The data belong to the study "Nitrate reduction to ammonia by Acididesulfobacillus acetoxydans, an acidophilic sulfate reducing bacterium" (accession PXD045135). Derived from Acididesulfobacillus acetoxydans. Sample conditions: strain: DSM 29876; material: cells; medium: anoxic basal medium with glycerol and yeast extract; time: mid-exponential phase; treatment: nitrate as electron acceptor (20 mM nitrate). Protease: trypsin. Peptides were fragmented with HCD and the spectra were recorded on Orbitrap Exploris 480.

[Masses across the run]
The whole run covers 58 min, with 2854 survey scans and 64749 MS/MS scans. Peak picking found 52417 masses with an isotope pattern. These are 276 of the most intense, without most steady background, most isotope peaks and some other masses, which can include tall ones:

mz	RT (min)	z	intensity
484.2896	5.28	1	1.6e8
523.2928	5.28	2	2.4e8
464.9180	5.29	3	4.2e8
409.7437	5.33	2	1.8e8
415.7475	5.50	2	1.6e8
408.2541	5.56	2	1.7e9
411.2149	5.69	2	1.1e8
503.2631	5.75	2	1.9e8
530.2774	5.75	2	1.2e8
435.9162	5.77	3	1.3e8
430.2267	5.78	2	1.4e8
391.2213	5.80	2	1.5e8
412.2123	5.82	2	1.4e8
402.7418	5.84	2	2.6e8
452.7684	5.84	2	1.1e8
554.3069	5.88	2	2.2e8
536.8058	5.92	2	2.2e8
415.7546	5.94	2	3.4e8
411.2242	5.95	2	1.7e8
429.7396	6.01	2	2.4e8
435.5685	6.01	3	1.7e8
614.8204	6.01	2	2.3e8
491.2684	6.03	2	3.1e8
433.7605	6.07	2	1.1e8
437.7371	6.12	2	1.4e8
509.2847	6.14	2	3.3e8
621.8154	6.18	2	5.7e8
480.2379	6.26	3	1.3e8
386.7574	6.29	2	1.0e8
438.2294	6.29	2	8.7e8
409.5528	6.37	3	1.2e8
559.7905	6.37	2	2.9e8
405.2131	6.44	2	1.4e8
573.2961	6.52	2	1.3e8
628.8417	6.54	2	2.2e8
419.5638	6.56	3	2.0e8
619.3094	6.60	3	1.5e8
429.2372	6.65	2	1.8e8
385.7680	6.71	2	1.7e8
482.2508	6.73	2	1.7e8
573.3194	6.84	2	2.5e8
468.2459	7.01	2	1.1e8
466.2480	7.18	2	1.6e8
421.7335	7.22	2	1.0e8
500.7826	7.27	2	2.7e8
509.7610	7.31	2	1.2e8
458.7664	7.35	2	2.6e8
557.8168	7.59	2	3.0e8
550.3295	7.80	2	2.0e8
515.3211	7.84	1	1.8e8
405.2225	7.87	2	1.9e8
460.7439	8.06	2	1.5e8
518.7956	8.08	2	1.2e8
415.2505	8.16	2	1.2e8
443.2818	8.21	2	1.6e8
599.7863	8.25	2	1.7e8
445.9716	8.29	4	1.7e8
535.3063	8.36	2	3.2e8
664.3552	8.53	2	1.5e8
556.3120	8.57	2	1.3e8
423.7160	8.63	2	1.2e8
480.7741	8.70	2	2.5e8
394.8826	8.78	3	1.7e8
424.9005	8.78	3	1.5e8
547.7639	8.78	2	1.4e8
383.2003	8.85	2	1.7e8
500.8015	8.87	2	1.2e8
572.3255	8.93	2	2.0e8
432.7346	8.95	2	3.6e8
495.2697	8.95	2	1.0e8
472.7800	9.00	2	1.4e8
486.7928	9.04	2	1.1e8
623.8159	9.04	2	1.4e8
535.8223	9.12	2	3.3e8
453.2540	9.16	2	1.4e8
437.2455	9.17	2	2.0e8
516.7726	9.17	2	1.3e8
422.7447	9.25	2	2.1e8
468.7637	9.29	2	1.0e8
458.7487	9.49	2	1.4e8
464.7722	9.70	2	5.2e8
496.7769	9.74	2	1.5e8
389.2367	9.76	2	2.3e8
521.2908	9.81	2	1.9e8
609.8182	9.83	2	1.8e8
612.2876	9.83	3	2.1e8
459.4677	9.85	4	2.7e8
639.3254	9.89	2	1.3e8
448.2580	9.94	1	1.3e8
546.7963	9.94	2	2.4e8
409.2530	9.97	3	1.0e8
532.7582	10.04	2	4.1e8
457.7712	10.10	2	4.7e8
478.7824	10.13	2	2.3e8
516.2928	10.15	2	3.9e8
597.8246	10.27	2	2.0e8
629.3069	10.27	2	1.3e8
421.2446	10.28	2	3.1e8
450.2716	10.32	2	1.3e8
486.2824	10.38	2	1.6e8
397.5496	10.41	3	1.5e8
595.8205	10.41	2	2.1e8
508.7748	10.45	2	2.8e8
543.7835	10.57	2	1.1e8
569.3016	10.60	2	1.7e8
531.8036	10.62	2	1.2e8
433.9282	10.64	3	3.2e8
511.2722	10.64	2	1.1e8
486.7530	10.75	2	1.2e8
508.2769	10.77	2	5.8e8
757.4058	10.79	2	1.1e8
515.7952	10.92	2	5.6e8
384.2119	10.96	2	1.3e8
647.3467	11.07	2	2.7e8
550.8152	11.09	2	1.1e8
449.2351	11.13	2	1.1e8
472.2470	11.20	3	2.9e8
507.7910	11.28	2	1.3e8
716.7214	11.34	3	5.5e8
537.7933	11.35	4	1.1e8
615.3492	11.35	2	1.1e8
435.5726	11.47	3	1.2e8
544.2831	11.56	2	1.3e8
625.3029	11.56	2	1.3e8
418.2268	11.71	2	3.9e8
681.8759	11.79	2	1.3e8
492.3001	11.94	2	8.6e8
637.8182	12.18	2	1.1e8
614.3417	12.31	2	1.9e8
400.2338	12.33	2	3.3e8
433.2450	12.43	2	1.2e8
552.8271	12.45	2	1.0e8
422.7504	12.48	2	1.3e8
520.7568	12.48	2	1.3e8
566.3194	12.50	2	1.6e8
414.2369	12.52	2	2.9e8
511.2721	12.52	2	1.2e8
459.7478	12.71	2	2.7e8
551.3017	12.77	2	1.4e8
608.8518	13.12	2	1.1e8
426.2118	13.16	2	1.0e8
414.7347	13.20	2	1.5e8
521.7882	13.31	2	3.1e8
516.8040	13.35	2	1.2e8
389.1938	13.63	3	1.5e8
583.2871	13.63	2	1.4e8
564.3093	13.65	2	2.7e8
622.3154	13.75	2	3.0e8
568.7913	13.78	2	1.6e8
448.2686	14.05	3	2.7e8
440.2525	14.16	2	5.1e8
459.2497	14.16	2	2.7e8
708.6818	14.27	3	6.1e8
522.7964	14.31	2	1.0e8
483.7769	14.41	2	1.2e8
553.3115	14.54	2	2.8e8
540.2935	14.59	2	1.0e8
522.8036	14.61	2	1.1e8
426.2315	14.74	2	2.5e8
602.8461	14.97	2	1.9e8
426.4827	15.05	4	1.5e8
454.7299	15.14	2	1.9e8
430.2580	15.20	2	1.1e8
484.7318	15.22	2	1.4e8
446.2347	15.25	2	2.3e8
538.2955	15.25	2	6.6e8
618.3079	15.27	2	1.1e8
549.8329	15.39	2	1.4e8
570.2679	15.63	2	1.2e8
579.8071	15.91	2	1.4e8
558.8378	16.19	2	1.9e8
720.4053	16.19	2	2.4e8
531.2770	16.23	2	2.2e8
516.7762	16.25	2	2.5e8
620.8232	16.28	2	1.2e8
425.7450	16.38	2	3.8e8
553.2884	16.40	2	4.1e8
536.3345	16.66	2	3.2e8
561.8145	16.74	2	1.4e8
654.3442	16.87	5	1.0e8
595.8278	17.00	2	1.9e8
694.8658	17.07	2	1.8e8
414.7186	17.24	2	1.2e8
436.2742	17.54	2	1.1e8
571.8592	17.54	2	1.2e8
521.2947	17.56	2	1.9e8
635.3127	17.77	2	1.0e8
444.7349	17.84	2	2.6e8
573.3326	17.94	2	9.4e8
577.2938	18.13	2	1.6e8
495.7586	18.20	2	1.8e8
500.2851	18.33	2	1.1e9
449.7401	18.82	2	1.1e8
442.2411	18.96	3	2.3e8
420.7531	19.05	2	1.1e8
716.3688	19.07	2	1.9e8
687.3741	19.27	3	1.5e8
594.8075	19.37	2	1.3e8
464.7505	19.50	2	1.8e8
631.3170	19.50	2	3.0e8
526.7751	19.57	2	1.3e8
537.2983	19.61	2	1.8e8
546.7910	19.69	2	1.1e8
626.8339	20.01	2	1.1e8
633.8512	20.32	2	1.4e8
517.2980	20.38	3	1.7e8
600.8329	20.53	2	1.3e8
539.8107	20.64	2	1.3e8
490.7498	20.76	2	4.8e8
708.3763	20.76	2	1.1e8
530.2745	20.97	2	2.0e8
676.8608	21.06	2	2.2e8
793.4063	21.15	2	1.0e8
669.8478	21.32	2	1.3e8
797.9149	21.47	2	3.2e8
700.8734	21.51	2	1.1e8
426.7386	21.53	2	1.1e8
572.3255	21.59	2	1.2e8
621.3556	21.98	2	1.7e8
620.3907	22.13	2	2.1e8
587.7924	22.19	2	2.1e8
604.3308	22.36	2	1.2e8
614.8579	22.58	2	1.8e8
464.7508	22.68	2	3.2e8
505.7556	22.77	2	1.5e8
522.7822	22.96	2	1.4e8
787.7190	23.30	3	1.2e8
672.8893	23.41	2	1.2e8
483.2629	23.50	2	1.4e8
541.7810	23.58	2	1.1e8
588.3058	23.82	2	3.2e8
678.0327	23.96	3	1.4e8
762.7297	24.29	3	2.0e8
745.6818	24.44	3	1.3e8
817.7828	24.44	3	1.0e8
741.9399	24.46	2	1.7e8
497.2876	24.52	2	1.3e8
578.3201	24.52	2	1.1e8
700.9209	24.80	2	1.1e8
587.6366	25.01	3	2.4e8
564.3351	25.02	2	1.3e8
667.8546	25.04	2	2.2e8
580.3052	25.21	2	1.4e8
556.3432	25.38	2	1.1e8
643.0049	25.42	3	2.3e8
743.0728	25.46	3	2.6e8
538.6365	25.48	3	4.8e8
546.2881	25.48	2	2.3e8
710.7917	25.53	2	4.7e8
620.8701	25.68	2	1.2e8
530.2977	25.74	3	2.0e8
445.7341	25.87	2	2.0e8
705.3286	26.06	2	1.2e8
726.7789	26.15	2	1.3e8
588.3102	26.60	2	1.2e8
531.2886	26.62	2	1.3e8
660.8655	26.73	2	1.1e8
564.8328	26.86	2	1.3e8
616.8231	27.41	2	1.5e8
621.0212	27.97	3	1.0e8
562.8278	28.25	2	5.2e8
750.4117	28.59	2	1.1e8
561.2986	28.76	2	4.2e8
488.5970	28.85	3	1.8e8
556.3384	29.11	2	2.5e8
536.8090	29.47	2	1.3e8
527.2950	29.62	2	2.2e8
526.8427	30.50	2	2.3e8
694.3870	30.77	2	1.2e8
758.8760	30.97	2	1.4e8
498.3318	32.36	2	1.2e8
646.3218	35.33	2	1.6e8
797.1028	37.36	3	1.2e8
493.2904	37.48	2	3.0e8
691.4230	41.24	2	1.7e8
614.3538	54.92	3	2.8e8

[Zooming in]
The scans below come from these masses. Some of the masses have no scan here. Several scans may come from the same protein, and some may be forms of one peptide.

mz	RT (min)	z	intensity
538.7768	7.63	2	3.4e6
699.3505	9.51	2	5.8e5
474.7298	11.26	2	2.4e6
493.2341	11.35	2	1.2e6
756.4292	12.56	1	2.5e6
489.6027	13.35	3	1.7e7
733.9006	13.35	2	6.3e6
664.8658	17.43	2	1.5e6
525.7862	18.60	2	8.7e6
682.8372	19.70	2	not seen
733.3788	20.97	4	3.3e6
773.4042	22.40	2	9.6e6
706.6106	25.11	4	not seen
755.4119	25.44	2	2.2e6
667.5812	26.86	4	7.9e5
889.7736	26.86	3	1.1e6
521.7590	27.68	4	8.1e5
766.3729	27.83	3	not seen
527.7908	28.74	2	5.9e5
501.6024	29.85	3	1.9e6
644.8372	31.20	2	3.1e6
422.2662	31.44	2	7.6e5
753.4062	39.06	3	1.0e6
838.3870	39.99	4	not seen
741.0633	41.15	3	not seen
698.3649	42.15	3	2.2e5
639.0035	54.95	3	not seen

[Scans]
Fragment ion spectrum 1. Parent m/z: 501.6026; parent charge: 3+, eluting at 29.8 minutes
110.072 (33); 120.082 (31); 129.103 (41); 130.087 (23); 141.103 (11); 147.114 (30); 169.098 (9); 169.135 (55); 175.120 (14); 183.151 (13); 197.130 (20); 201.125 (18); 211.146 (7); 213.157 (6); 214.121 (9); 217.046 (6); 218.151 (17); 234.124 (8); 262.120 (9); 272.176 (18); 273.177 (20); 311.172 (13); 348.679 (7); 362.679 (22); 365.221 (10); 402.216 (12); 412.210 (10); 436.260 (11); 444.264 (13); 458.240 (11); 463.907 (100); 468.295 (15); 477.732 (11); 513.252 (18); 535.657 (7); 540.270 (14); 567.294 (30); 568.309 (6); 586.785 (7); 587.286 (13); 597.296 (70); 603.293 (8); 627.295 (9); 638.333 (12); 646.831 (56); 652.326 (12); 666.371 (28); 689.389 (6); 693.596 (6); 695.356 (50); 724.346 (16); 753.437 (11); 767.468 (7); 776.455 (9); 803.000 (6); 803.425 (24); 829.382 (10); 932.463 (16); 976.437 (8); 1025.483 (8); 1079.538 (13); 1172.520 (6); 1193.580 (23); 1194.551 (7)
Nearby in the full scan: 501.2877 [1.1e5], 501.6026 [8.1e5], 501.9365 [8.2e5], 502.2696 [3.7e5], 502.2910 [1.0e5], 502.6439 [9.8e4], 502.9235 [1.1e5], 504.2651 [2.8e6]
Annotation:
ion	m/z
Imm-H	110.072
Imm-F	120.082
y1-H2O	129.103
y1-NH3	130.087
y1	147.114
internal PV-CO	169.135
a2	183.151
internal PV	197.130
y2-NH3	201.125
b2	211.146
internal VN	214.121
y2	218.151
internal NF-CO	234.124
internal NF	262.120
internal PVN	311.172
y3	365.221
y7++	402.216
y4	436.260
internal PVNF	458.240
y12+++	463.907
internal FEHV	513.252
y9++	540.270
y5	567.294
internal PVNFE	587.286
y10++	597.296
y11++	646.831
y6	666.371
y12++	695.356
internal PVNFEH	724.346
y7	803.425
y8	932.463
y9	1079.538
y10	1193.580
Top candidate: IPVNFEHVMAFAK
Certainty: 0.99
Runners-up: none in contention
Source protein: Cobalamin (Vitamin B12)-binding domain protein (DEACI_2404, A0A8S0XBX1)

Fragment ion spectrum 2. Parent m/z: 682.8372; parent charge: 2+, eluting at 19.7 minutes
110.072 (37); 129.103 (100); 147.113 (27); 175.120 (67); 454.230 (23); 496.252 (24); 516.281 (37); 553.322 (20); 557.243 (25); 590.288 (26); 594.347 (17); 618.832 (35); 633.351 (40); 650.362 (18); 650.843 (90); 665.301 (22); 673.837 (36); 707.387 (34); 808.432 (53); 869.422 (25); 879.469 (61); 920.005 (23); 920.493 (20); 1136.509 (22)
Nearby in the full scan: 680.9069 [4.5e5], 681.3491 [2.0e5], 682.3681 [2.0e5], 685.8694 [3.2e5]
Annotation:
ion	m/z
y1	175.120
b5	557.243
prec-H2O++	673.837
y6	707.387
y7	808.432
y8	879.469
Top candidate: [Gln->pyro-Glu]-QMDKATAQGYLR
Certainty: 0.90
Runners-up: none in contention
Source protein: Nitroreductase family (DEACI_0747, A0A8S0XV88)

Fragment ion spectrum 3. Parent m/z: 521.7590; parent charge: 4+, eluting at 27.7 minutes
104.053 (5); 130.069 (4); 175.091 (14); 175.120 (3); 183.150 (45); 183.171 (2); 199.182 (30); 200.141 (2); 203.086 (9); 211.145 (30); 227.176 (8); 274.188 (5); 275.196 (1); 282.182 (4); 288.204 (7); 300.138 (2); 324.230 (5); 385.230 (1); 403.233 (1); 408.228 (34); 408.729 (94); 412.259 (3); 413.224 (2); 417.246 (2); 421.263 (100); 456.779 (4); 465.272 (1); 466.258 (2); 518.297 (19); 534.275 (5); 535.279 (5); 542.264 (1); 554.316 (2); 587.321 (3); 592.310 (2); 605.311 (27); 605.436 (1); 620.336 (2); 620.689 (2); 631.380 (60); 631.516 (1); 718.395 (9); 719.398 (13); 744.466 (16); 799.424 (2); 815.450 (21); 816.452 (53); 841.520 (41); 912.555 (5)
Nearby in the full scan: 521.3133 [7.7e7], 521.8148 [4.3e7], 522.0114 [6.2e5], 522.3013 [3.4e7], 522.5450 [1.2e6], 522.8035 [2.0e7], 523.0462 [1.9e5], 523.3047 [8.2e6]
Annotation: -
Top candidate: unassigned
Part of the spectrum fits: LIPLAMEVR (2+), giving y1 175.120, b2 227.176, y2 274.188, b3 324.230, y3 403.233, y5 605.311, y6 718.395, y7 815.450

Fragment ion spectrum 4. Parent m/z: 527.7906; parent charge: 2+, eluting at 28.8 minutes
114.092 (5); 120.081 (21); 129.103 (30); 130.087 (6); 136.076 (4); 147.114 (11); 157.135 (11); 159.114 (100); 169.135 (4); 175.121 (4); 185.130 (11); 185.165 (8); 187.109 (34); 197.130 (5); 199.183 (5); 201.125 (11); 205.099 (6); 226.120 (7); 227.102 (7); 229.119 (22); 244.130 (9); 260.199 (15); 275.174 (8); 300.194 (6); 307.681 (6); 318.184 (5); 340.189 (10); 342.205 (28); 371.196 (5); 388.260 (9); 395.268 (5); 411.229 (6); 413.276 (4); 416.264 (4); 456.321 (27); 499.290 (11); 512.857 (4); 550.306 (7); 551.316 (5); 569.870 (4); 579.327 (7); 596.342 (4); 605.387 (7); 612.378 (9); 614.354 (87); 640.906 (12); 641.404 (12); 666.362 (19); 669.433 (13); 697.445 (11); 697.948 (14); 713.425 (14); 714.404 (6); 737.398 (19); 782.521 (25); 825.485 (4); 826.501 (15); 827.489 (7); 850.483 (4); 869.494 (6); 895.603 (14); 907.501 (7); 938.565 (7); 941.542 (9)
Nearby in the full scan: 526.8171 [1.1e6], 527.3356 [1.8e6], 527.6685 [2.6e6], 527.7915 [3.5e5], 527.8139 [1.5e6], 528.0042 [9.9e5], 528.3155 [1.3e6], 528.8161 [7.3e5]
Annotation:
ion	m/z
Imm-F	120.081
Imm-Y	136.076
y1	175.121
b2	205.099
b3	318.184
y4	416.264
y5	579.327
y6	666.362
y7	737.398
y8	850.483
y9	907.501
Top candidate: FGLASYIAGR
Certainty: 0.90
Runners-up: none in contention
Source protein: Predicted membrane protein (DUF2232) (DEACI_0414, A0A8S0XAH1)
Probably co-isolated: SVLAADKIINVPVLK (3+), giving y1 147.114, b2 187.109, y2 260.199, b3 300.194, y4 456.321, y6 669.433, y7 782.521, y8 895.603

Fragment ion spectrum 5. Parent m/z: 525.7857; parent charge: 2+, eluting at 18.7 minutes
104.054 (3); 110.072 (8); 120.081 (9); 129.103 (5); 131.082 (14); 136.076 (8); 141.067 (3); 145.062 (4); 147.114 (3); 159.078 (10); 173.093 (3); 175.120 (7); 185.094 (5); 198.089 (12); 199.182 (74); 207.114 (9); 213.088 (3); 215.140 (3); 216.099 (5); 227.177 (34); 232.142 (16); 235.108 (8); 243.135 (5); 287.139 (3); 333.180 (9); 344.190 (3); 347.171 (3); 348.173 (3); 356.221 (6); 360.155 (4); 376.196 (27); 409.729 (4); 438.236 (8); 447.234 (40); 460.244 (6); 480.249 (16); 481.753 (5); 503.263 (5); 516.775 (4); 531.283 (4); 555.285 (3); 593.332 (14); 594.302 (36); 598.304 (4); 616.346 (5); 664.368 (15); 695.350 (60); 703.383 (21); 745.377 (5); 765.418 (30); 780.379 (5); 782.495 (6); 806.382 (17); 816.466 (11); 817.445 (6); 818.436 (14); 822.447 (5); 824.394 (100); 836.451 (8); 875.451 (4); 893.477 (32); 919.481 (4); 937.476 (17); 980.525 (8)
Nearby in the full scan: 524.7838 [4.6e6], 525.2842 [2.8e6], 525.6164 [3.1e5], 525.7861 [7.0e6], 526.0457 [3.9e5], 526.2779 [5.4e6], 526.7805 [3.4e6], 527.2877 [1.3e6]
Annotation:
ion	m/z
Imm-F	120.081
internal GS	145.062
y1	175.120
a2	199.182
internal LE-CO	215.140
b2	227.177
y2	232.142
internal LE	243.135
b3	356.221
y4	376.196
y5	447.234
prec-H2O++	516.775
y6	594.302
y7	695.350
y8-H2O	806.382
y8	824.394
y9	937.476
Top candidate: LLETFAGSGR
Certainty: 0.99
Runners-up: none in contention
Source protein: Ferric uptake regulator family (DEACI_0286, A0A8S0X303)
Probably co-isolated: ASGATALFGEK (2+), giving y1 147.114, b2 159.078, b3 216.099, b4 287.139, y3 333.180, y4 480.249, y5 593.332, y6 664.368, y7 765.418, y8 836.451, y9 893.477

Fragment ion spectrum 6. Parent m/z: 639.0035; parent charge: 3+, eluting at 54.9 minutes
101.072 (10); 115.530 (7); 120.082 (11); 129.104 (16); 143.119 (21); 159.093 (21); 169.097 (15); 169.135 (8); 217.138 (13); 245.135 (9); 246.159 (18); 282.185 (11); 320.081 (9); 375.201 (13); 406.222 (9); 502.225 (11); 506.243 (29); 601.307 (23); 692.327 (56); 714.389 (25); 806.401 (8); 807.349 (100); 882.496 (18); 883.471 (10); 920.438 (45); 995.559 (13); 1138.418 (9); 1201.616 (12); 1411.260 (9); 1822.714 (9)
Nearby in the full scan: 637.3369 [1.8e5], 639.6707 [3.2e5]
Annotation:
ion	m/z
Imm-Q	101.072
Imm-W	159.093
internal PA	169.097
a2	217.138
b2	245.135
y2	246.159
internal LPA	282.185
y3	375.201
y4	506.243
b5	601.307
y5	692.327
b6	714.389
y6	807.349
b8	882.496
y7	920.438
b9	995.559
y10	1201.616
Top candidate: LMQEVLPALIDWMEAR
Certainty: 0.99
Runners-up: none in contention
Source protein: Cobalamin (Vitamin B12)-binding domain protein (DEACI_2404, A0A8S0XBX1)

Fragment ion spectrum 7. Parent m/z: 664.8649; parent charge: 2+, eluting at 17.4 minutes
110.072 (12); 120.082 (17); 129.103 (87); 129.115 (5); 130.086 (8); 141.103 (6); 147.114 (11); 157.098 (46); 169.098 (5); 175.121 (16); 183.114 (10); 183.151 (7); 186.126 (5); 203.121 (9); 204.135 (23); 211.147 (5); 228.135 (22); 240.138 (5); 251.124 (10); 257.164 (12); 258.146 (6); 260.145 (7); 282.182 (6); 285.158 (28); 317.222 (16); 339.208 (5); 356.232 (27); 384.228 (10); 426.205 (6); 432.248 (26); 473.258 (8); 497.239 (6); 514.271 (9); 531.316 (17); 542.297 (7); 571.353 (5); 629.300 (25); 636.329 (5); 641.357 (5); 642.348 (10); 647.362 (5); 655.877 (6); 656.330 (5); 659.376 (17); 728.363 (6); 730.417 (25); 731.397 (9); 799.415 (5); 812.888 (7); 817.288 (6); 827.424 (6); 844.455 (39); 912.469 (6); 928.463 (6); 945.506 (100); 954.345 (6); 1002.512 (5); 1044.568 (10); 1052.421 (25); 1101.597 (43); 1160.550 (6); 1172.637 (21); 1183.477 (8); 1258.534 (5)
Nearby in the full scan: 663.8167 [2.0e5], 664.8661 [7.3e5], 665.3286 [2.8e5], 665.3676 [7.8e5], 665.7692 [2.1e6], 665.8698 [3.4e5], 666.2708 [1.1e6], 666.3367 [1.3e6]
Annotation:
ion	m/z
a2	129.103
y1-NH3	130.086
y1	147.114
b2	157.098
y2-H2O	186.126
y2	204.135
b3	228.135
internal GVT-H2O	240.138
a4	257.164
internal GVT	258.146
b4	285.158
y3	317.222
a5	356.232
b5	384.228
y4	432.248
y9++	473.258
y10-NH3++	514.271
y5	531.316
y11-H2O++	542.297
y6-H2O	641.357
y6-NH3	642.348
y6	659.376
y7	730.417
y8-NH3	827.424
y8	844.455
y9	945.506
y10	1044.568
y11	1101.597
y12	1172.637
Top candidate: GVAGVTNAQVDLGK
Certainty: 0.99
Runners-up: none in contention
Source protein: Heavy-metal-associated domain (DEACI_1059, A0A8S0XAW4)

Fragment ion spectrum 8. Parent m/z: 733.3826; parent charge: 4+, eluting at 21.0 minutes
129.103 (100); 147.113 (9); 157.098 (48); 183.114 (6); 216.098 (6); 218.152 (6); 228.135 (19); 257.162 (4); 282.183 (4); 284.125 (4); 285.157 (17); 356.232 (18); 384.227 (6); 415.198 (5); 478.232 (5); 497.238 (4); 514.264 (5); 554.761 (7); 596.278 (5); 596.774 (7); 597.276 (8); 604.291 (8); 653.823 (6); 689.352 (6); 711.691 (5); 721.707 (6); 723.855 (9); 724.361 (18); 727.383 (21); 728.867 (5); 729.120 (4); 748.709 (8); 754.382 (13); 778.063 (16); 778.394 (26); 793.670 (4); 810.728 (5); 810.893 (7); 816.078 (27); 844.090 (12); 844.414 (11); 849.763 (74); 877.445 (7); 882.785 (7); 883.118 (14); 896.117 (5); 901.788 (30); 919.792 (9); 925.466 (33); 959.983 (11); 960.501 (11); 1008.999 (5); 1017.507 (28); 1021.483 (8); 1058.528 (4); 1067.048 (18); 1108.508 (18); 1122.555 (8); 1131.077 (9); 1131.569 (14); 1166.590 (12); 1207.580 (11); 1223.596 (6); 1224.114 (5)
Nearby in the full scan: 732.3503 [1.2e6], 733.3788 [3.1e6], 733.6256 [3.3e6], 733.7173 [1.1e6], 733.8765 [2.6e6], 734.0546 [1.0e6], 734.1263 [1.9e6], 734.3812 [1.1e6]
Against scan 7, this peptide measures about 1601.79 Da heavier. Shared peaks include scan 7's b2, b3, b4, b5 and y1.
Annotation:
ion	m/z
a2	129.103
y1	147.113
b2	157.098
internal TN	216.098
y2	218.152
b3	228.135
a4	257.162
b4	285.157
a5	356.232
b5	384.227
internal TNAQ	415.198
y4	478.232
y11++	554.761
y12++	604.291
y13++	653.823
y14++	689.352
y21+++	711.691
prec-H2O++++	728.867
prec-NH3++++	729.120
y22+++	754.382
y23+++	778.063
y23+++ iso1	778.394
y16++	810.893
y24+++	816.078
y25+++	849.763
y26+++	882.785
y26+++ iso1	883.118
y27+++	901.788
y28+++	925.466
y19++	959.983
y20-NH3++	1008.999
y20++	1017.507
y10	1021.483
y21-NH3++	1058.528
y21++	1067.048
y11	1108.508
y22-NH3++	1122.555
y22++	1131.077
y23++	1166.590
y12	1207.580
y24++	1223.596
Top candidate: GVAGVTNAQVDLGKNEAVVSGSAGRDEMAK
Certainty: 0.90
Runners-up: none in contention
Source protein: Heavy-metal-associated domain (DEACI_1059, A0A8S0XAW4)

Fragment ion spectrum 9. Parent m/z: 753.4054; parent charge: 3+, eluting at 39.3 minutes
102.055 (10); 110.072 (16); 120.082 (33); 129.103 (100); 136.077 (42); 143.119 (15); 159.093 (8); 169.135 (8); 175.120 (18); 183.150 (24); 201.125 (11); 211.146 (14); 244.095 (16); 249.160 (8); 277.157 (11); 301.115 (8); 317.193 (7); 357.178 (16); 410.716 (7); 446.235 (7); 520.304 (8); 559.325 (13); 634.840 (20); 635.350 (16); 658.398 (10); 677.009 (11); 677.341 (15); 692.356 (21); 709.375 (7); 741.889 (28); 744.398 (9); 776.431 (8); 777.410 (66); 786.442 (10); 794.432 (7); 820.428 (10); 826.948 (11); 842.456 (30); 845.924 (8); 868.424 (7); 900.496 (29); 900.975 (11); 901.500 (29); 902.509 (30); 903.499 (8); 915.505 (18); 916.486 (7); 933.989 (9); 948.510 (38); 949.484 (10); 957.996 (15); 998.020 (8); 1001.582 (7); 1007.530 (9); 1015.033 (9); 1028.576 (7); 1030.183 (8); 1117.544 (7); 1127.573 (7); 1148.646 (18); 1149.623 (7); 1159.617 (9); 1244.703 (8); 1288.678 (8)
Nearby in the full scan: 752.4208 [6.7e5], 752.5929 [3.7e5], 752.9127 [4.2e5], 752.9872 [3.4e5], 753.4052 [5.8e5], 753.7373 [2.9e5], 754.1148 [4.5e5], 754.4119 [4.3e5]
Annotation:
ion	m/z
Imm-E	102.055
Imm-Y	136.077
y1	175.120
y3	317.193
internal EQV	357.178
y4	446.235
y5	559.325
y6	658.398
y13++	744.398
y7	786.442
b8	842.456
y8	915.505
y17++	948.510
b18-H2O++	998.020
y9	1028.576
y10	1159.617
y11	1288.678
Top candidate: AYKPDPVAKEMIEQVLEAAR
Certainty: 0.99
Runners-up: none in contention
Source protein: Nitroreductase family (DEACI_2086, A0A8S0W828)

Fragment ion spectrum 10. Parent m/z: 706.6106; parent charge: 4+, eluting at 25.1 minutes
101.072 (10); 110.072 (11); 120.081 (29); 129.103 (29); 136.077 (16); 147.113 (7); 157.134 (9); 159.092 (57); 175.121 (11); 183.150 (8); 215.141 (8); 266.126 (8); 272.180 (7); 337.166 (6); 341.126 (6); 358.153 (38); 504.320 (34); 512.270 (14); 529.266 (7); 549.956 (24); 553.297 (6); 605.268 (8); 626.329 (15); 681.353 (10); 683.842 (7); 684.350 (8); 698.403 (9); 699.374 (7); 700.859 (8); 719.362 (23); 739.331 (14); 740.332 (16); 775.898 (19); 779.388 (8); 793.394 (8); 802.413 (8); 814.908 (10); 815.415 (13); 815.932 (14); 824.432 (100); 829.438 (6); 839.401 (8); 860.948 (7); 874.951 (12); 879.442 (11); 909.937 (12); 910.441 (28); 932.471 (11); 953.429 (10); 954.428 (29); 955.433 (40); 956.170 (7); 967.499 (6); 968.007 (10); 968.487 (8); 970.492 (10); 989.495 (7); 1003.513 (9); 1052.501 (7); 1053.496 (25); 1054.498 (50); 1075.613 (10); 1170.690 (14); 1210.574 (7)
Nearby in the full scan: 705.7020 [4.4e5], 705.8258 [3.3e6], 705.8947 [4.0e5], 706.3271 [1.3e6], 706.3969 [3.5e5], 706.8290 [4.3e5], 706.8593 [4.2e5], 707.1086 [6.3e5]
Annotation:
ion	m/z
Imm-Q	101.072
Imm-F	120.081
Imm-Y	136.077
y1	175.121
a2	215.141
y8++	512.270
y14+++	549.956
b5-H2O	553.297
y10++	626.329
b7-H2O	681.353
y11++	683.842
b7	699.374
y12++	719.362
y13++	775.898
y14-H2O++	815.415
y14-NH3++	815.932
y14++	824.432
y15++	874.951
y16++	932.471
y17++	989.495
y18-NH3++	1054.498
Top candidate: ELKEAGAFNDTPLADLDSKDYAQRR
Certainty: 0.90
Runners-up: none in contention
Source protein: Nitroreductase family (DEACI_0747, A0A8S0XV88)
Probably co-isolated: NGWVDVYENEGK (2+), giving y1 147.113, b3 358.153, y6 739.331, y8 953.429, y9 1052.501

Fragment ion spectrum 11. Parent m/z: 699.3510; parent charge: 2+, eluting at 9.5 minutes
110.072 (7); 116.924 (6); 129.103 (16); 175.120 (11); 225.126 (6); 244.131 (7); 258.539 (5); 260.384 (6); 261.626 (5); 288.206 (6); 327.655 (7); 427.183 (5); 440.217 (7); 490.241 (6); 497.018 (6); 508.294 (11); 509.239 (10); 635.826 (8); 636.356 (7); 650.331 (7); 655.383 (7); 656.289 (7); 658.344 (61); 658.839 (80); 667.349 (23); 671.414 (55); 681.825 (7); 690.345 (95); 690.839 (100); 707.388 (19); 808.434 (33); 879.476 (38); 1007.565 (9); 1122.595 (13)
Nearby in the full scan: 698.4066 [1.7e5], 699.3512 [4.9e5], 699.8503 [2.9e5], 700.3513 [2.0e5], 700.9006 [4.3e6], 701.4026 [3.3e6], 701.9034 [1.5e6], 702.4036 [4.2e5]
Against scan 2, this peptide measures about 33.03 Da heavier. Recurring here: scan 2's y1, y6, y7 and y8.
Annotation:
ion	m/z
y1	175.120
internal DK	244.131
y2	288.206
y4	508.294
y5	636.356
prec-CH4SO++	667.349
prec-H2O++	690.345
prec-NH3++	690.839
y6	707.388
y7	808.434
y8	879.476
y9	1007.565
y10	1122.595
Top candidate: QM[Oxidation]DKATAQGYLR
Certainty: 0.99
Runners-up: none in contention
Source protein: Nitroreductase family (DEACI_0747, A0A8S0XV88)

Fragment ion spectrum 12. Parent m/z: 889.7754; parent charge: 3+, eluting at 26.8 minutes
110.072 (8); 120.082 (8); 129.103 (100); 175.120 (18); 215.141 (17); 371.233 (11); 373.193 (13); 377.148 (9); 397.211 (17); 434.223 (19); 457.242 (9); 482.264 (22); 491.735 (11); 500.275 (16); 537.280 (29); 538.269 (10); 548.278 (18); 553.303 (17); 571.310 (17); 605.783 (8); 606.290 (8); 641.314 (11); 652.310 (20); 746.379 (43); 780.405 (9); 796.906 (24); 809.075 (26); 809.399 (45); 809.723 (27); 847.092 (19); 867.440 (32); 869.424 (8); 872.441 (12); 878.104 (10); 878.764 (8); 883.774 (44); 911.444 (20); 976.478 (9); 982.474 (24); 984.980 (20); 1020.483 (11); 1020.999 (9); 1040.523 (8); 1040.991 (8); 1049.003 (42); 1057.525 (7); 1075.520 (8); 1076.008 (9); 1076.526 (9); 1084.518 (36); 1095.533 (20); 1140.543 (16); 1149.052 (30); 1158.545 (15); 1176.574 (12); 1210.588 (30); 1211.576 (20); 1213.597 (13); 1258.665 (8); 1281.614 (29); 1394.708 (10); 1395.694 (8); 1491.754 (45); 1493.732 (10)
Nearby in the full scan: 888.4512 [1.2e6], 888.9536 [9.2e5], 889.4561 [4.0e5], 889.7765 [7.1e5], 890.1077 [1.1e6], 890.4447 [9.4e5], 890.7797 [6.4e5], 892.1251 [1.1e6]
Compared with scan 10, the neutral mass is about 156.11 Da lighter. Recurring here: scan 10's y1. Moved by the same mass, divided by the ion's charge: that scan's y8++ to 434.223 (y7++ here), y10++ to 548.278 (y9++ here), y11++ to 605.783 (y10++ here), y12++ to 641.314 (y11++ here), y14++ to 746.379 (y13++ here).
Annotation:
ion	m/z
Imm-F	120.082
y1	175.120
a2	215.141
b3	371.233
internal FND	377.148
internal PLAD	397.211
y7++	434.223
b4-H2O	482.264
y8++	491.735
b4	500.275
y4	537.280
b10++	538.269
y9++	548.278
b5-H2O	553.303
b5	571.310
y10++	605.783
y10++ iso1	606.290
y11++	641.314
y5	652.310
y13++	746.379
y6	780.405
y14++	796.906
y7	867.440
prec-H2O+++	883.774
y16++	911.444
y17-NH3++	976.478
y8	982.474
y17++	984.980
y18++	1020.483
y19++	1049.003
b20-NH3++	1057.525
b10	1075.520
y20-NH3++	1076.008
b10 iso1	1076.526
y20++	1084.518
y9	1095.533
y21-NH3++	1140.543
y21++	1149.052
b11-H2O	1158.545
b11	1176.574
y10	1210.588
y11	1281.614
y12	1394.708
y13	1491.754
Top candidate: ELKEAGAFNDTPLADLDSKDYAQR
Certainty: 0.99
Runners-up: none in contention
Source protein: Nitroreductase family (DEACI_0747, A0A8S0XV88)

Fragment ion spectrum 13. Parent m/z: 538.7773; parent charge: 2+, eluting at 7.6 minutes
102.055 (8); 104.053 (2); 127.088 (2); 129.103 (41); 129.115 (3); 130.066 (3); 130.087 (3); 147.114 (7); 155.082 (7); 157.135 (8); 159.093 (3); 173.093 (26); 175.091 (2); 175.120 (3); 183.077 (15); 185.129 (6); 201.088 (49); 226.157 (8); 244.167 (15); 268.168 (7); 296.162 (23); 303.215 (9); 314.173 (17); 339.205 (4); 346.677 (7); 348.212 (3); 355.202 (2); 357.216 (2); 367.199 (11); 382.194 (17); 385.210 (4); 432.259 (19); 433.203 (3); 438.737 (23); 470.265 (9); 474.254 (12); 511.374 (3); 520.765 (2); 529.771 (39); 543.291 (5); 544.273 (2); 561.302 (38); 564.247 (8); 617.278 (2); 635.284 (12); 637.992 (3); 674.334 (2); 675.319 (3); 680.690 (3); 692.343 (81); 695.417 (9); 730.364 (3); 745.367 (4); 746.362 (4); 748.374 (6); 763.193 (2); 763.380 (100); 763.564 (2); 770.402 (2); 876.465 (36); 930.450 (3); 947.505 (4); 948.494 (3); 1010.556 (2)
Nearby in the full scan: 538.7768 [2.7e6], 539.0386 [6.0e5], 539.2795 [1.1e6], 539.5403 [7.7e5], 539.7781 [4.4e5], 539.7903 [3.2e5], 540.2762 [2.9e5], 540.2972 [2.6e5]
Annotation:
ion	m/z
a1	102.055
Imm-M	104.053
y1-H2O	129.103
Imm-R	129.115
y1-NH3	130.087
y1	147.114
internal AL-CO	157.135
a2	173.093
b2-H2O	183.077
internal AL	185.129
b2	201.088
b3-H2O	296.162
y2	303.215
b3	314.173
y5++	346.677
a4	357.216
b4-H2O	367.199
y6++	382.194
b4	385.210
y3	432.259
y7++	438.737
y8++	474.254
prec-H2O++	529.771
y4-H2O	543.291
y4-NH3	544.273
y4	561.302
y5-H2O	674.334
y5-NH3	675.319
y5	692.343
y6-H2O	745.367
y6-NH3	746.362
y6	763.380
y7	876.465
y8	947.505
Top candidate: EALAMEERK
Certainty: 0.99
Runners-up: none in contention
Source protein: Methyltransferase domain protein (DEACI_1612, A0A8S0W7N2)

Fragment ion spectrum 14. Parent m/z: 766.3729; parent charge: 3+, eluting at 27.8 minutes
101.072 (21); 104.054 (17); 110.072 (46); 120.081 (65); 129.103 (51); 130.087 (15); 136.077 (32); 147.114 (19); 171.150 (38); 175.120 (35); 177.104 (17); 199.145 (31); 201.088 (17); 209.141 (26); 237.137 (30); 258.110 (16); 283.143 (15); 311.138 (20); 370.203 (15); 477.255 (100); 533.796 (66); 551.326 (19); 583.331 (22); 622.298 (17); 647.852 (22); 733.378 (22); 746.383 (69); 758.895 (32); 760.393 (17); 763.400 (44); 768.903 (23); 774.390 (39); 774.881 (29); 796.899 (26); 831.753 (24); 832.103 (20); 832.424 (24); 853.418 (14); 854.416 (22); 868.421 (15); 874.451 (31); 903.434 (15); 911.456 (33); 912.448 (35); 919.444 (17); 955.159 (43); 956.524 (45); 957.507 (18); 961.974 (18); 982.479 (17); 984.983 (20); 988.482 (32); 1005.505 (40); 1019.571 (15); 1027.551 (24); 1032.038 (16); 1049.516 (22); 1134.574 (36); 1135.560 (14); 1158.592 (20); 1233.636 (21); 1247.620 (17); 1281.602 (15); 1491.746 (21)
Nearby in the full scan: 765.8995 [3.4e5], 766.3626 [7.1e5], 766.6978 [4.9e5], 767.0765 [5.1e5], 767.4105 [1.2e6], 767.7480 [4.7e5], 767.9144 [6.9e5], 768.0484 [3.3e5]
Relative to scan 12, the neutral mass is about 370.21 Da lighter. Shared peaks include that scan's y1, y11, y13, y13++, y14++ and y17++.
Annotation:
ion	m/z
Imm-Q	101.072
Imm-F	120.081
Imm-Y	136.077
y1	175.120
b2	201.088
b3	258.110
b4-H2O	311.138
y13++	746.383
y14++	796.899
y15++	854.416
y17++	984.983
y11	1281.602
y13	1491.746
Top candidate: EAGAFNDTPLADLDSKDYAQR
Certainty: 0.90
Runners-up: none in contention
Source protein: Nitroreductase family (DEACI_0747, A0A8S0XV88)

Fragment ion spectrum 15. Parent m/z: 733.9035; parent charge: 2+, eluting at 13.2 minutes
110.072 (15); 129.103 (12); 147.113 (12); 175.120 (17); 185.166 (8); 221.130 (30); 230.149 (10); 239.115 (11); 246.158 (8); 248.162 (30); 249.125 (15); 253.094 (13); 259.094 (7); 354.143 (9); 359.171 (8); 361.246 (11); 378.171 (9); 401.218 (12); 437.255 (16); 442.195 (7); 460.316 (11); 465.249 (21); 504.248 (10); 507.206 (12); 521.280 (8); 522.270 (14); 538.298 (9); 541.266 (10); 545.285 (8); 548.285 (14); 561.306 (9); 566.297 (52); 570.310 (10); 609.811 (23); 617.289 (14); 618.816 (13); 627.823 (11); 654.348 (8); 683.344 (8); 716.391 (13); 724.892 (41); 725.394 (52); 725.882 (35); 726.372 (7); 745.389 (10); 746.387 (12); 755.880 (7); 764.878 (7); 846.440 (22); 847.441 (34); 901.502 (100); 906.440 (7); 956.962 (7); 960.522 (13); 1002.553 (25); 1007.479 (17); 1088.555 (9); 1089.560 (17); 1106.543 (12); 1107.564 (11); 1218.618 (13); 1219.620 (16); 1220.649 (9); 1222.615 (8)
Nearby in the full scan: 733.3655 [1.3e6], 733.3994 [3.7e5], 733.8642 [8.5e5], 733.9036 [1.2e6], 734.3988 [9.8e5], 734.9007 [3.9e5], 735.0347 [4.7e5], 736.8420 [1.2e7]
Annotation:
ion	m/z
Imm-H	110.072
y1-H2O	129.103
y1	147.113
a2	185.166
y2-H2O	230.149
internal HT	239.115
y2	248.162
internal DH	253.094
internal DHT	354.143
y3	361.246
a4	437.255
internal PGSAE	442.195
y4	460.316
b4	465.249
b10++	504.248
a5	538.298
internal PGSAEV	541.266
b5-H2O	548.285
y11-H2O++	561.306
b5	566.297
y11++	570.310
y12-H2O++	618.816
y12++	627.823
prec-H2O++	724.892
prec-NH3++	725.394
y9	901.502
y10	1002.553
b10	1007.479
Top candidate: VLDHTPGSAEVLTK
Certainty: 0.99
Runners-up: none in contention
Source protein: L-lactate oxidase (DEACI_0320, A0A8S0VVK2)

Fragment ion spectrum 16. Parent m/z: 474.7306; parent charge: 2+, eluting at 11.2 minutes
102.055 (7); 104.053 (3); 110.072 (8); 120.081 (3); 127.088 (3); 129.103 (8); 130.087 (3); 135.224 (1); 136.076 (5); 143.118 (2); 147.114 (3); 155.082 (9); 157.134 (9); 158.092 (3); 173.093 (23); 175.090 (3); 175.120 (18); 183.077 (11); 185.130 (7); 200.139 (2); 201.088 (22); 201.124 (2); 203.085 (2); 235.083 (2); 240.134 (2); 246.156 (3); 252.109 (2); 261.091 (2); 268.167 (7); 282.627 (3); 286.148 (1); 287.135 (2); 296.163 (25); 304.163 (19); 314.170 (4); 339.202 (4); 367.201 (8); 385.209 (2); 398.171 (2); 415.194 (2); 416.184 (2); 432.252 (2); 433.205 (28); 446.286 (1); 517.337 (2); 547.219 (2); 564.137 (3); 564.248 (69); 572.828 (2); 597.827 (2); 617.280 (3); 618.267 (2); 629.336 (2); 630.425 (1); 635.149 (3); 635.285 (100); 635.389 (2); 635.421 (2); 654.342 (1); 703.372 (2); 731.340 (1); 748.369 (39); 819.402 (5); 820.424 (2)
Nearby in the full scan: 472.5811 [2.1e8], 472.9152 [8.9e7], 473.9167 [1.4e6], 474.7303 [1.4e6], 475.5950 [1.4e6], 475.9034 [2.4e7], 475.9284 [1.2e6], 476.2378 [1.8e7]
Against scan 13, this peptide measures about 128.09 Da lighter. Shared peaks include that scan's b2, b3 and b4. Shifted by that mass, divided by the ion's charge: that scan's y2 to 175.120 (y1 here), y3 to 304.163 (y2 here), y4 to 433.205 (y3 here), y5 to 564.248 (y4 here), y5++ to 282.627 (y4++ here).
Annotation:
ion	m/z
a1	102.055
Imm-M	104.053
internal AL-CO	157.134
y1-NH3	158.092
a2	173.093
internal AM-CO	175.090
y1	175.120
b2-H2O	183.077
internal AL	185.130
b2	201.088
internal AM	203.085
internal ME	261.091
y4++	282.627
y2-NH3	287.135
b3-H2O	296.163
y2	304.163
b3	314.170
b4-H2O	367.201
b4	385.209
y3-H2O	415.194
y3-NH3	416.184
y3	433.205
y4-NH3	547.219
y4	564.248
y5-H2O	617.280
y5	635.285
y6-NH3	731.340
y6	748.369
y7	819.402
Top candidate: EALAMEER
Certainty: 0.99
Runners-up: none in contention
Source protein: Methyltransferase domain protein (DEACI_1612, A0A8S0W7N2)

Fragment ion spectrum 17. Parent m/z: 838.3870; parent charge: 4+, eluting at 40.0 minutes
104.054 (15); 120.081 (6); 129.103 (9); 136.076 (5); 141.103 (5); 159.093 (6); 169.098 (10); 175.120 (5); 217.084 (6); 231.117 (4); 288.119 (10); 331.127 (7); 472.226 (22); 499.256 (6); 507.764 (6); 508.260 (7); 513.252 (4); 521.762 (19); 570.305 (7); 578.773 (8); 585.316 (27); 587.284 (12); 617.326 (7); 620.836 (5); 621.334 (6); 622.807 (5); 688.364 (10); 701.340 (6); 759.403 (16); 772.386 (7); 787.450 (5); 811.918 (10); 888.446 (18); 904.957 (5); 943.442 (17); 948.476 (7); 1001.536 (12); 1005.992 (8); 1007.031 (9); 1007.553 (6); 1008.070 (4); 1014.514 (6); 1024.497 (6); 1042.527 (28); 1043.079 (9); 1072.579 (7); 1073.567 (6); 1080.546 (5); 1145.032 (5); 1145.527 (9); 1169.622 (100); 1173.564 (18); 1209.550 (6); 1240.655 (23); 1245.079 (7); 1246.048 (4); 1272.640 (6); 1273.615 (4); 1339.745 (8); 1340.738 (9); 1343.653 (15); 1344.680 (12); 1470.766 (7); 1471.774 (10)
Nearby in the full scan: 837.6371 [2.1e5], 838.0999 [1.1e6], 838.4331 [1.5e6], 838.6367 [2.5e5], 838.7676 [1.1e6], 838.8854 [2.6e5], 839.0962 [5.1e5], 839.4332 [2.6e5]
Annotation:
ion	m/z
Imm-F	120.081
Imm-Y	136.076
Imm-W	159.093
y1	175.120
b2	217.084
b3	288.119
y14++	811.918
y15++	904.957
y16++	948.476
y17++	1005.992
y19++	1145.032
y19++ iso1	1145.527
y20++	1209.550
y21++	1245.079
Top candidate: SEALFDQAAEDYDSWYETEVGKAADRVER
Certainty: 0.90
Runners-up: none in contention
Source protein: Methyltransferase domain protein (DEACI_1612, A0A8S0W7N2)
Probably co-isolated: GRDAAVMANGVMVAPALEAAEELAR (3+), giving b6 570.305, y5 617.326, y6 688.364, y7 759.403, b8 772.386, y8 888.446, y9 1001.536, y10 1072.579, y11 1169.622, b12 1173.564, y12 1240.655, y14 1470.766

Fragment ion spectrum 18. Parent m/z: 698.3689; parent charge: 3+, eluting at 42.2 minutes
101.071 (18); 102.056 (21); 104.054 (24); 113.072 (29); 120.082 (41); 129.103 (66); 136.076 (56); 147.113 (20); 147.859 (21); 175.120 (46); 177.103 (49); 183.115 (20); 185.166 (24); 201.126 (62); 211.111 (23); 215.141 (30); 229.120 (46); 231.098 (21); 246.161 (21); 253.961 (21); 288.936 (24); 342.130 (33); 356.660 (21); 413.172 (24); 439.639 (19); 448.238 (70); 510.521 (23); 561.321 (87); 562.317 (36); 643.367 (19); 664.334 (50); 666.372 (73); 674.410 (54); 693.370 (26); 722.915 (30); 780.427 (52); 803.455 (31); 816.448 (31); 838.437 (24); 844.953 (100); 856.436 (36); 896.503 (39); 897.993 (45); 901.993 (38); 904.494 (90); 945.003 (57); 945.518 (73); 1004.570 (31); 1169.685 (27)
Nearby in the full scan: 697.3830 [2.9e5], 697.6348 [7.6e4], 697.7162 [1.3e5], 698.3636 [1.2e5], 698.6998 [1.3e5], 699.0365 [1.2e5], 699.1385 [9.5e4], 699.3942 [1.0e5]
Annotation:
ion	m/z
Imm-E	102.056
Imm-M	104.054
Imm-Y	136.076
y1	175.120
y2	246.161
internal PDE	342.130
internal PDEA	413.172
y4	448.238
y5	561.321
b6	664.334
y6	674.410
y7	803.455
y8	904.494
Top candidate: YKADSVPDEAITELLMAAR
Certainty: 0.90
Runners-up: none in contention
Source protein: Nitroreductase family (DEACI_0747, A0A8S0XV88)

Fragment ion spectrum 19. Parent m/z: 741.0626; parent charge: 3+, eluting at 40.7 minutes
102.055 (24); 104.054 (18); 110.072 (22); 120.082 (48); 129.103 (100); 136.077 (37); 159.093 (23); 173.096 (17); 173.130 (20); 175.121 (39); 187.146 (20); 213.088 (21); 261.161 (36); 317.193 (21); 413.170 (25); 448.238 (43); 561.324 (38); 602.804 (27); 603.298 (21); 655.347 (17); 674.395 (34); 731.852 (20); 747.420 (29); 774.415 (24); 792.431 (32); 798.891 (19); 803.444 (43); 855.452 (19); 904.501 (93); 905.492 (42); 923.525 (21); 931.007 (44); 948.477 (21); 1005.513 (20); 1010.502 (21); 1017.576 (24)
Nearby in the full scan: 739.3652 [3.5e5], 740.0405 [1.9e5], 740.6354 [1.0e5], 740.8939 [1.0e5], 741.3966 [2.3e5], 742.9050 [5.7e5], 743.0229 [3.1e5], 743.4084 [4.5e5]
Relative to scan 18, the neutral mass is about 128.08 Da heavier. Recurring here: that scan's y1, y4, y5, y6, y7 and y8. Moved by the same mass: that scan's b6 to 792.431 (b7 here).
Annotation:
ion	m/z
Imm-E	102.055
Imm-M	104.054
Imm-Y	136.077
y1	175.121
internal PD	213.088
y3	317.193
internal PDEA	413.170
y4	448.238
y5	561.324
b11++	602.804
y6	674.395
b7-H2O	774.415
b7	792.431
y7	803.444
y8	904.501
y9	1017.576
Top candidate: KYKADSVPDEAITELLMAAR
Certainty: 0.90
Runners-up: none in contention
Source protein: Nitroreductase family (DEACI_0747, A0A8S0XV88)

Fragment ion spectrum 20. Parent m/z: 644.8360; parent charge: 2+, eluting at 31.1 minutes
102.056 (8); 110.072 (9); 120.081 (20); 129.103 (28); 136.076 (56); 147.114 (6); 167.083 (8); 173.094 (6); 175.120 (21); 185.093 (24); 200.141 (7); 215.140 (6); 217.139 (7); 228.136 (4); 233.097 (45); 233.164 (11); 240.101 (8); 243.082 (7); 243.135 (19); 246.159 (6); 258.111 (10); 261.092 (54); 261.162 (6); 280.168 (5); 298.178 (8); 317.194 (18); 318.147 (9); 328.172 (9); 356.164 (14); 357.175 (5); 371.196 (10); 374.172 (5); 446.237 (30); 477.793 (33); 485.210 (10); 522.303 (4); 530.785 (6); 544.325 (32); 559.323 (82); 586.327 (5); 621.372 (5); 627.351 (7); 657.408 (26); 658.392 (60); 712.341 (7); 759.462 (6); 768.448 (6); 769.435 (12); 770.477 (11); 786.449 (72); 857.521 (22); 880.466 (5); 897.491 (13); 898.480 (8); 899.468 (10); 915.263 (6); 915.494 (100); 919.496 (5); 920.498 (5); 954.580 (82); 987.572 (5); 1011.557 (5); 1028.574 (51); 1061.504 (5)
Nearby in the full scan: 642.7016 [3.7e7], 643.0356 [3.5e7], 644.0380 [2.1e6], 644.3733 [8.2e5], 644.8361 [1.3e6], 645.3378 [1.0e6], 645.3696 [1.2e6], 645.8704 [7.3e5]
Against scan 9, the neutral mass is about 969.54 Da lighter. The peaks in common include scan 9's y1, y3, y4, y5, y6, y7, y8 and y9.
Annotation:
ion	m/z
a1	102.056
y1	175.120
internal QV-CO	200.141
internal IE-CO	215.140
internal QV	228.136
a2	233.097
internal EQ-H2O	240.101
b2-H2O	243.082
internal IE	243.135
y2	246.159
internal EQ	258.111
b2	261.092
y5++	280.168
y3	317.194
b3-H2O	356.164
internal IEQ	371.196
b3	374.172
y4	446.237
b4-H2O	485.210
y5	559.323
y6	658.392
b6-H2O	712.341
y7-H2O	768.448
y7-NH3	769.435
y7	786.449
y8-H2O	897.491
y8-NH3	898.480
y8	915.494
y9-NH3	1011.557
y9	1028.574
Top candidate: EMIEQVLEAAR
Certainty: 0.99
Runners-up: none in contention
Source protein: Nitroreductase family (DEACI_2086, A0A8S0W828)
Probably co-isolated: ATYPSLLGLAGAR (2+), giving b2 173.094, y6 544.325, y7 657.408, y9 857.521, y10 954.580

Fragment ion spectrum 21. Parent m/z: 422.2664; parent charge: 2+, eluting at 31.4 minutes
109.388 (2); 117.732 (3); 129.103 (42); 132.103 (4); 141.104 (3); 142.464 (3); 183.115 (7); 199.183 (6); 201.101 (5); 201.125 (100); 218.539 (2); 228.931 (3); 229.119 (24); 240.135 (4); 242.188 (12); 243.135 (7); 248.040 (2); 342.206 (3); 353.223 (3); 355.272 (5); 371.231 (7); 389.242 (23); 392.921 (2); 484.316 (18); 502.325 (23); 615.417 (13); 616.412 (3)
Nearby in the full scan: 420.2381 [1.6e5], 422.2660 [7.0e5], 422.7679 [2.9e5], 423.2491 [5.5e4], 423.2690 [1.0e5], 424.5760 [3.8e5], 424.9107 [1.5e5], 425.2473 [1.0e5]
Annotation:
ion	m/z
y1	132.103
a2	201.125
b2	229.119
internal LK	242.188
y2-H2O	243.135
b3	342.206
internal LLK	355.272
y3-H2O	371.231
y3	389.242
y4-H2O	484.316
y4	502.325
y5	615.417
Top candidate: DLLLKEL
Certainty: 0.98
Runners-up: none in contention
Source protein: Nitroreductase family (DEACI_0747, A0A8S0XV88)

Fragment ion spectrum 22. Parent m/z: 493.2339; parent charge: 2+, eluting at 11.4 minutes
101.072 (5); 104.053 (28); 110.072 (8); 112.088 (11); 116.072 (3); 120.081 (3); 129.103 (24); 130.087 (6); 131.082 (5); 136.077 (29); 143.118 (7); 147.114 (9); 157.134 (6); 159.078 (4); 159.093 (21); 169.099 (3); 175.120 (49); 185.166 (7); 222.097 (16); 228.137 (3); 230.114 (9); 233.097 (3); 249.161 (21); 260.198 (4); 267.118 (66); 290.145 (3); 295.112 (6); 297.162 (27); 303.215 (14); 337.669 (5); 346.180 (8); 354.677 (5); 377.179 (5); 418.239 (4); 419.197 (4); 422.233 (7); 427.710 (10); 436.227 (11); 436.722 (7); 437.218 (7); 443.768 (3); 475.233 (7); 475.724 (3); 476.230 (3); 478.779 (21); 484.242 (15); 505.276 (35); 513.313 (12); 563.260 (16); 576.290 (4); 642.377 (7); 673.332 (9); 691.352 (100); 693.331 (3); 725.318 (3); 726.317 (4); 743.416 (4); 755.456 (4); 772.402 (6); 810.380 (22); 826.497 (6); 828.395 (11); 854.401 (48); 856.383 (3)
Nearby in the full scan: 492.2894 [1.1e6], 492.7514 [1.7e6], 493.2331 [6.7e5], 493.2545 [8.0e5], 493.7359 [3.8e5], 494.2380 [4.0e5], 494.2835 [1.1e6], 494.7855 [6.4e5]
Annotation:
ion	m/z
Imm-M	104.053
Imm-R-NH3	112.088
y1-H2O	129.103
y1-NH3	130.087
Imm-Y	136.077
y1	147.114
Imm-W	159.093
a2	267.118
b2	295.112
y2	303.215
y5-NH3++	337.669
y5++	346.180
y3	418.239
y6-NH3++	419.197
y6++	427.710
y4	505.276
y5-H2O	673.332
y5	691.352
y6	854.401
Top candidate: MYWSDRK
Certainty: 0.99
Runners-up: none in contention
Source protein: Predicted membrane protein (DUF2232) (DEACI_0414, A0A8S0XAH1)

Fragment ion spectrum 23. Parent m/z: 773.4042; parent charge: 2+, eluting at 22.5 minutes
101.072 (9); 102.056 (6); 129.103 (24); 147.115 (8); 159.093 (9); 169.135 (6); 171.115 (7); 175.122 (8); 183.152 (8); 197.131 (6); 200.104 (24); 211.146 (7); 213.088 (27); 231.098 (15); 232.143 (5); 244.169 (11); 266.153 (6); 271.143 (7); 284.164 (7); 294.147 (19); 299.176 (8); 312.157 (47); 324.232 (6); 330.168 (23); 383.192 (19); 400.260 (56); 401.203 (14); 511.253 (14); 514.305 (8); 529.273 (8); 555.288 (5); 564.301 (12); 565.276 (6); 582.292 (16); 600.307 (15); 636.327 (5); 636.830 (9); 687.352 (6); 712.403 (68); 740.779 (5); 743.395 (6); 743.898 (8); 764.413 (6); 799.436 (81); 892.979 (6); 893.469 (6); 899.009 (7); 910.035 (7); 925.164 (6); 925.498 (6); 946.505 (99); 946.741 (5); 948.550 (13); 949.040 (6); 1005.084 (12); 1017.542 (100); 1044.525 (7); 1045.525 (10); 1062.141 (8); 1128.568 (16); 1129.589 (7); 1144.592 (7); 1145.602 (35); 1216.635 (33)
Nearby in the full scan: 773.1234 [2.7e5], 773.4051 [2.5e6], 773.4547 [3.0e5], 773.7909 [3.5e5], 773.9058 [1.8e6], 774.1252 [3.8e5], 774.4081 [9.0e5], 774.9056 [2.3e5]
Annotation:
ion	m/z
Imm-Q	101.072
a1	102.056
y1-H2O	129.103
y1	147.115
internal VA	171.115
internal AQ	200.104
b2-H2O	213.088
b2	231.098
internal AQA	271.143
internal VAQ	299.176
b3-H2O	312.157
b3	330.168
b4-H2O	383.192
y4	400.260
b4	401.203
b5-H2O	511.253
y5	514.305
b5	529.273
y11-H2O++	564.301
b6-H2O	582.292
b6	600.307
y7	712.403
y8	799.436
y9	946.505
y10	1017.542
y11-NH3	1128.568
y11	1145.602
y12	1216.635
Top candidate: ETVAQAFSPTNPGVK
Certainty: 0.99
Runners-up: none in contention
Source protein: Nitroreductase family (DEACI_2086, A0A8S0W828)

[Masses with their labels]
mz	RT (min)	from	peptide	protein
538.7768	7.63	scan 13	EALAMEERK	Methyltransferase domain protein (A0A8S0W7N2)
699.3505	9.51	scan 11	QM[Oxidation]DKATAQGYLR	Nitroreductase family (A0A8S0XV88)
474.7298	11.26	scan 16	EALAMEER	Methyltransferase domain protein (A0A8S0W7N2)
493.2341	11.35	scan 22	MYWSDRK	Predicted membrane protein (DUF2232) (A0A8S0XAH1)
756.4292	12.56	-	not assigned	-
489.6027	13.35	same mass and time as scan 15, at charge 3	VLDHTPGSAEVLTK	L-lactate oxidase (A0A8S0VVK2)
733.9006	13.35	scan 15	VLDHTPGSAEVLTK	L-lactate oxidase (A0A8S0VVK2)
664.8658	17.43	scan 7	GVAGVTNAQVDLGK	Heavy-metal-associated domain (A0A8S0XAW4)
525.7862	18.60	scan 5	LLETFAGSGR	Ferric uptake regulator family (A0A8S0X303)
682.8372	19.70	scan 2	[Gln->pyro-Glu]-QMDKATAQGYLR	Nitroreductase family (A0A8S0XV88)
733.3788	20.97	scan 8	GVAGVTNAQVDLGKNEAVVSGSAGRDEMAK	Heavy-metal-associated domain (A0A8S0XAW4)
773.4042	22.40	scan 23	ETVAQAFSPTNPGVK	Nitroreductase family (A0A8S0W828)
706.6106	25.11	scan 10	ELKEAGAFNDTPLADLDSKDYAQRR	Nitroreductase family (A0A8S0XV88)
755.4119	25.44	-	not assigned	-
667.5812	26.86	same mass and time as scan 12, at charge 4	ELKEAGAFNDTPLADLDSKDYAQR	Nitroreductase family (A0A8S0XV88)
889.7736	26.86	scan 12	ELKEAGAFNDTPLADLDSKDYAQR	Nitroreductase family (A0A8S0XV88)
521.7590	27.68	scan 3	not assigned	-
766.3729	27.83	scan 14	EAGAFNDTPLADLDSKDYAQR	Nitroreductase family (A0A8S0XV88)
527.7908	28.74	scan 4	FGLASYIAGR	Predicted membrane protein (DUF2232) (A0A8S0XAH1)
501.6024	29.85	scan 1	IPVNFEHVMAFAK	Cobalamin (Vitamin B12)-binding domain protein (A0A8S0XBX1)
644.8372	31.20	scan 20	EMIEQVLEAAR	Nitroreductase family (A0A8S0W828)
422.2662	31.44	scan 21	DLLLKEL	Nitroreductase family (A0A8S0XV88)
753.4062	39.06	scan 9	AYKPDPVAKEMIEQVLEAAR	Nitroreductase family (A0A8S0W828)
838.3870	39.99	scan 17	SEALFDQAAEDYDSWYETEVGKAADRVER	Methyltransferase domain protein (A0A8S0W7N2)
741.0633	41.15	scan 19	KYKADSVPDEAITELLMAAR	Nitroreductase family (A0A8S0XV88)
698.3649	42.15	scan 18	YKADSVPDEAITELLMAAR	Nitroreductase family (A0A8S0XV88)
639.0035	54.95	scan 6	LMQEVLPALIDWMEAR	Cobalamin (Vitamin B12)-binding domain protein (A0A8S0XBX1)

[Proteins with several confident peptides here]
- Scans 1 and 6: 2 peptides of Cobalamin (Vitamin B12)-binding domain protein (DEACI_2404, A0A8S0XBX1). These scans cover residues 230-245 and 430-442 of its 496 residues.
- Scans 2, 10, 11, 12, 14, 18, 19 and 21: 7 peptides of Nitroreductase family (DEACI_0747, A0A8S0XV88). These scans cover residues 15-34, 93-129 and 196-202 of its 202 residues.
- Scans 4 and 22: 2 peptides of Predicted membrane protein (DUF2232) (DEACI_0414, A0A8S0XAH1). These scans cover residues 1-7 and 186-195 of its 313 residues.
- Scans 7 and 8: 2 peptides of Heavy-metal-associated domain (DEACI_1059, A0A8S0XAW4). These scans cover residues 27-56 of its 67 residues.
- Scans 9, 20 and 23: 3 peptides of Nitroreductase family (DEACI_2086, A0A8S0W828). These scans cover residues 15-34 and 57-71 of its 179 residues.
- Scans 13, 16 and 17: 3 peptides of Methyltransferase domain protein (DEACI_1612, A0A8S0W7N2). These scans cover residues 2-30 and 202-210 of its 229 residues.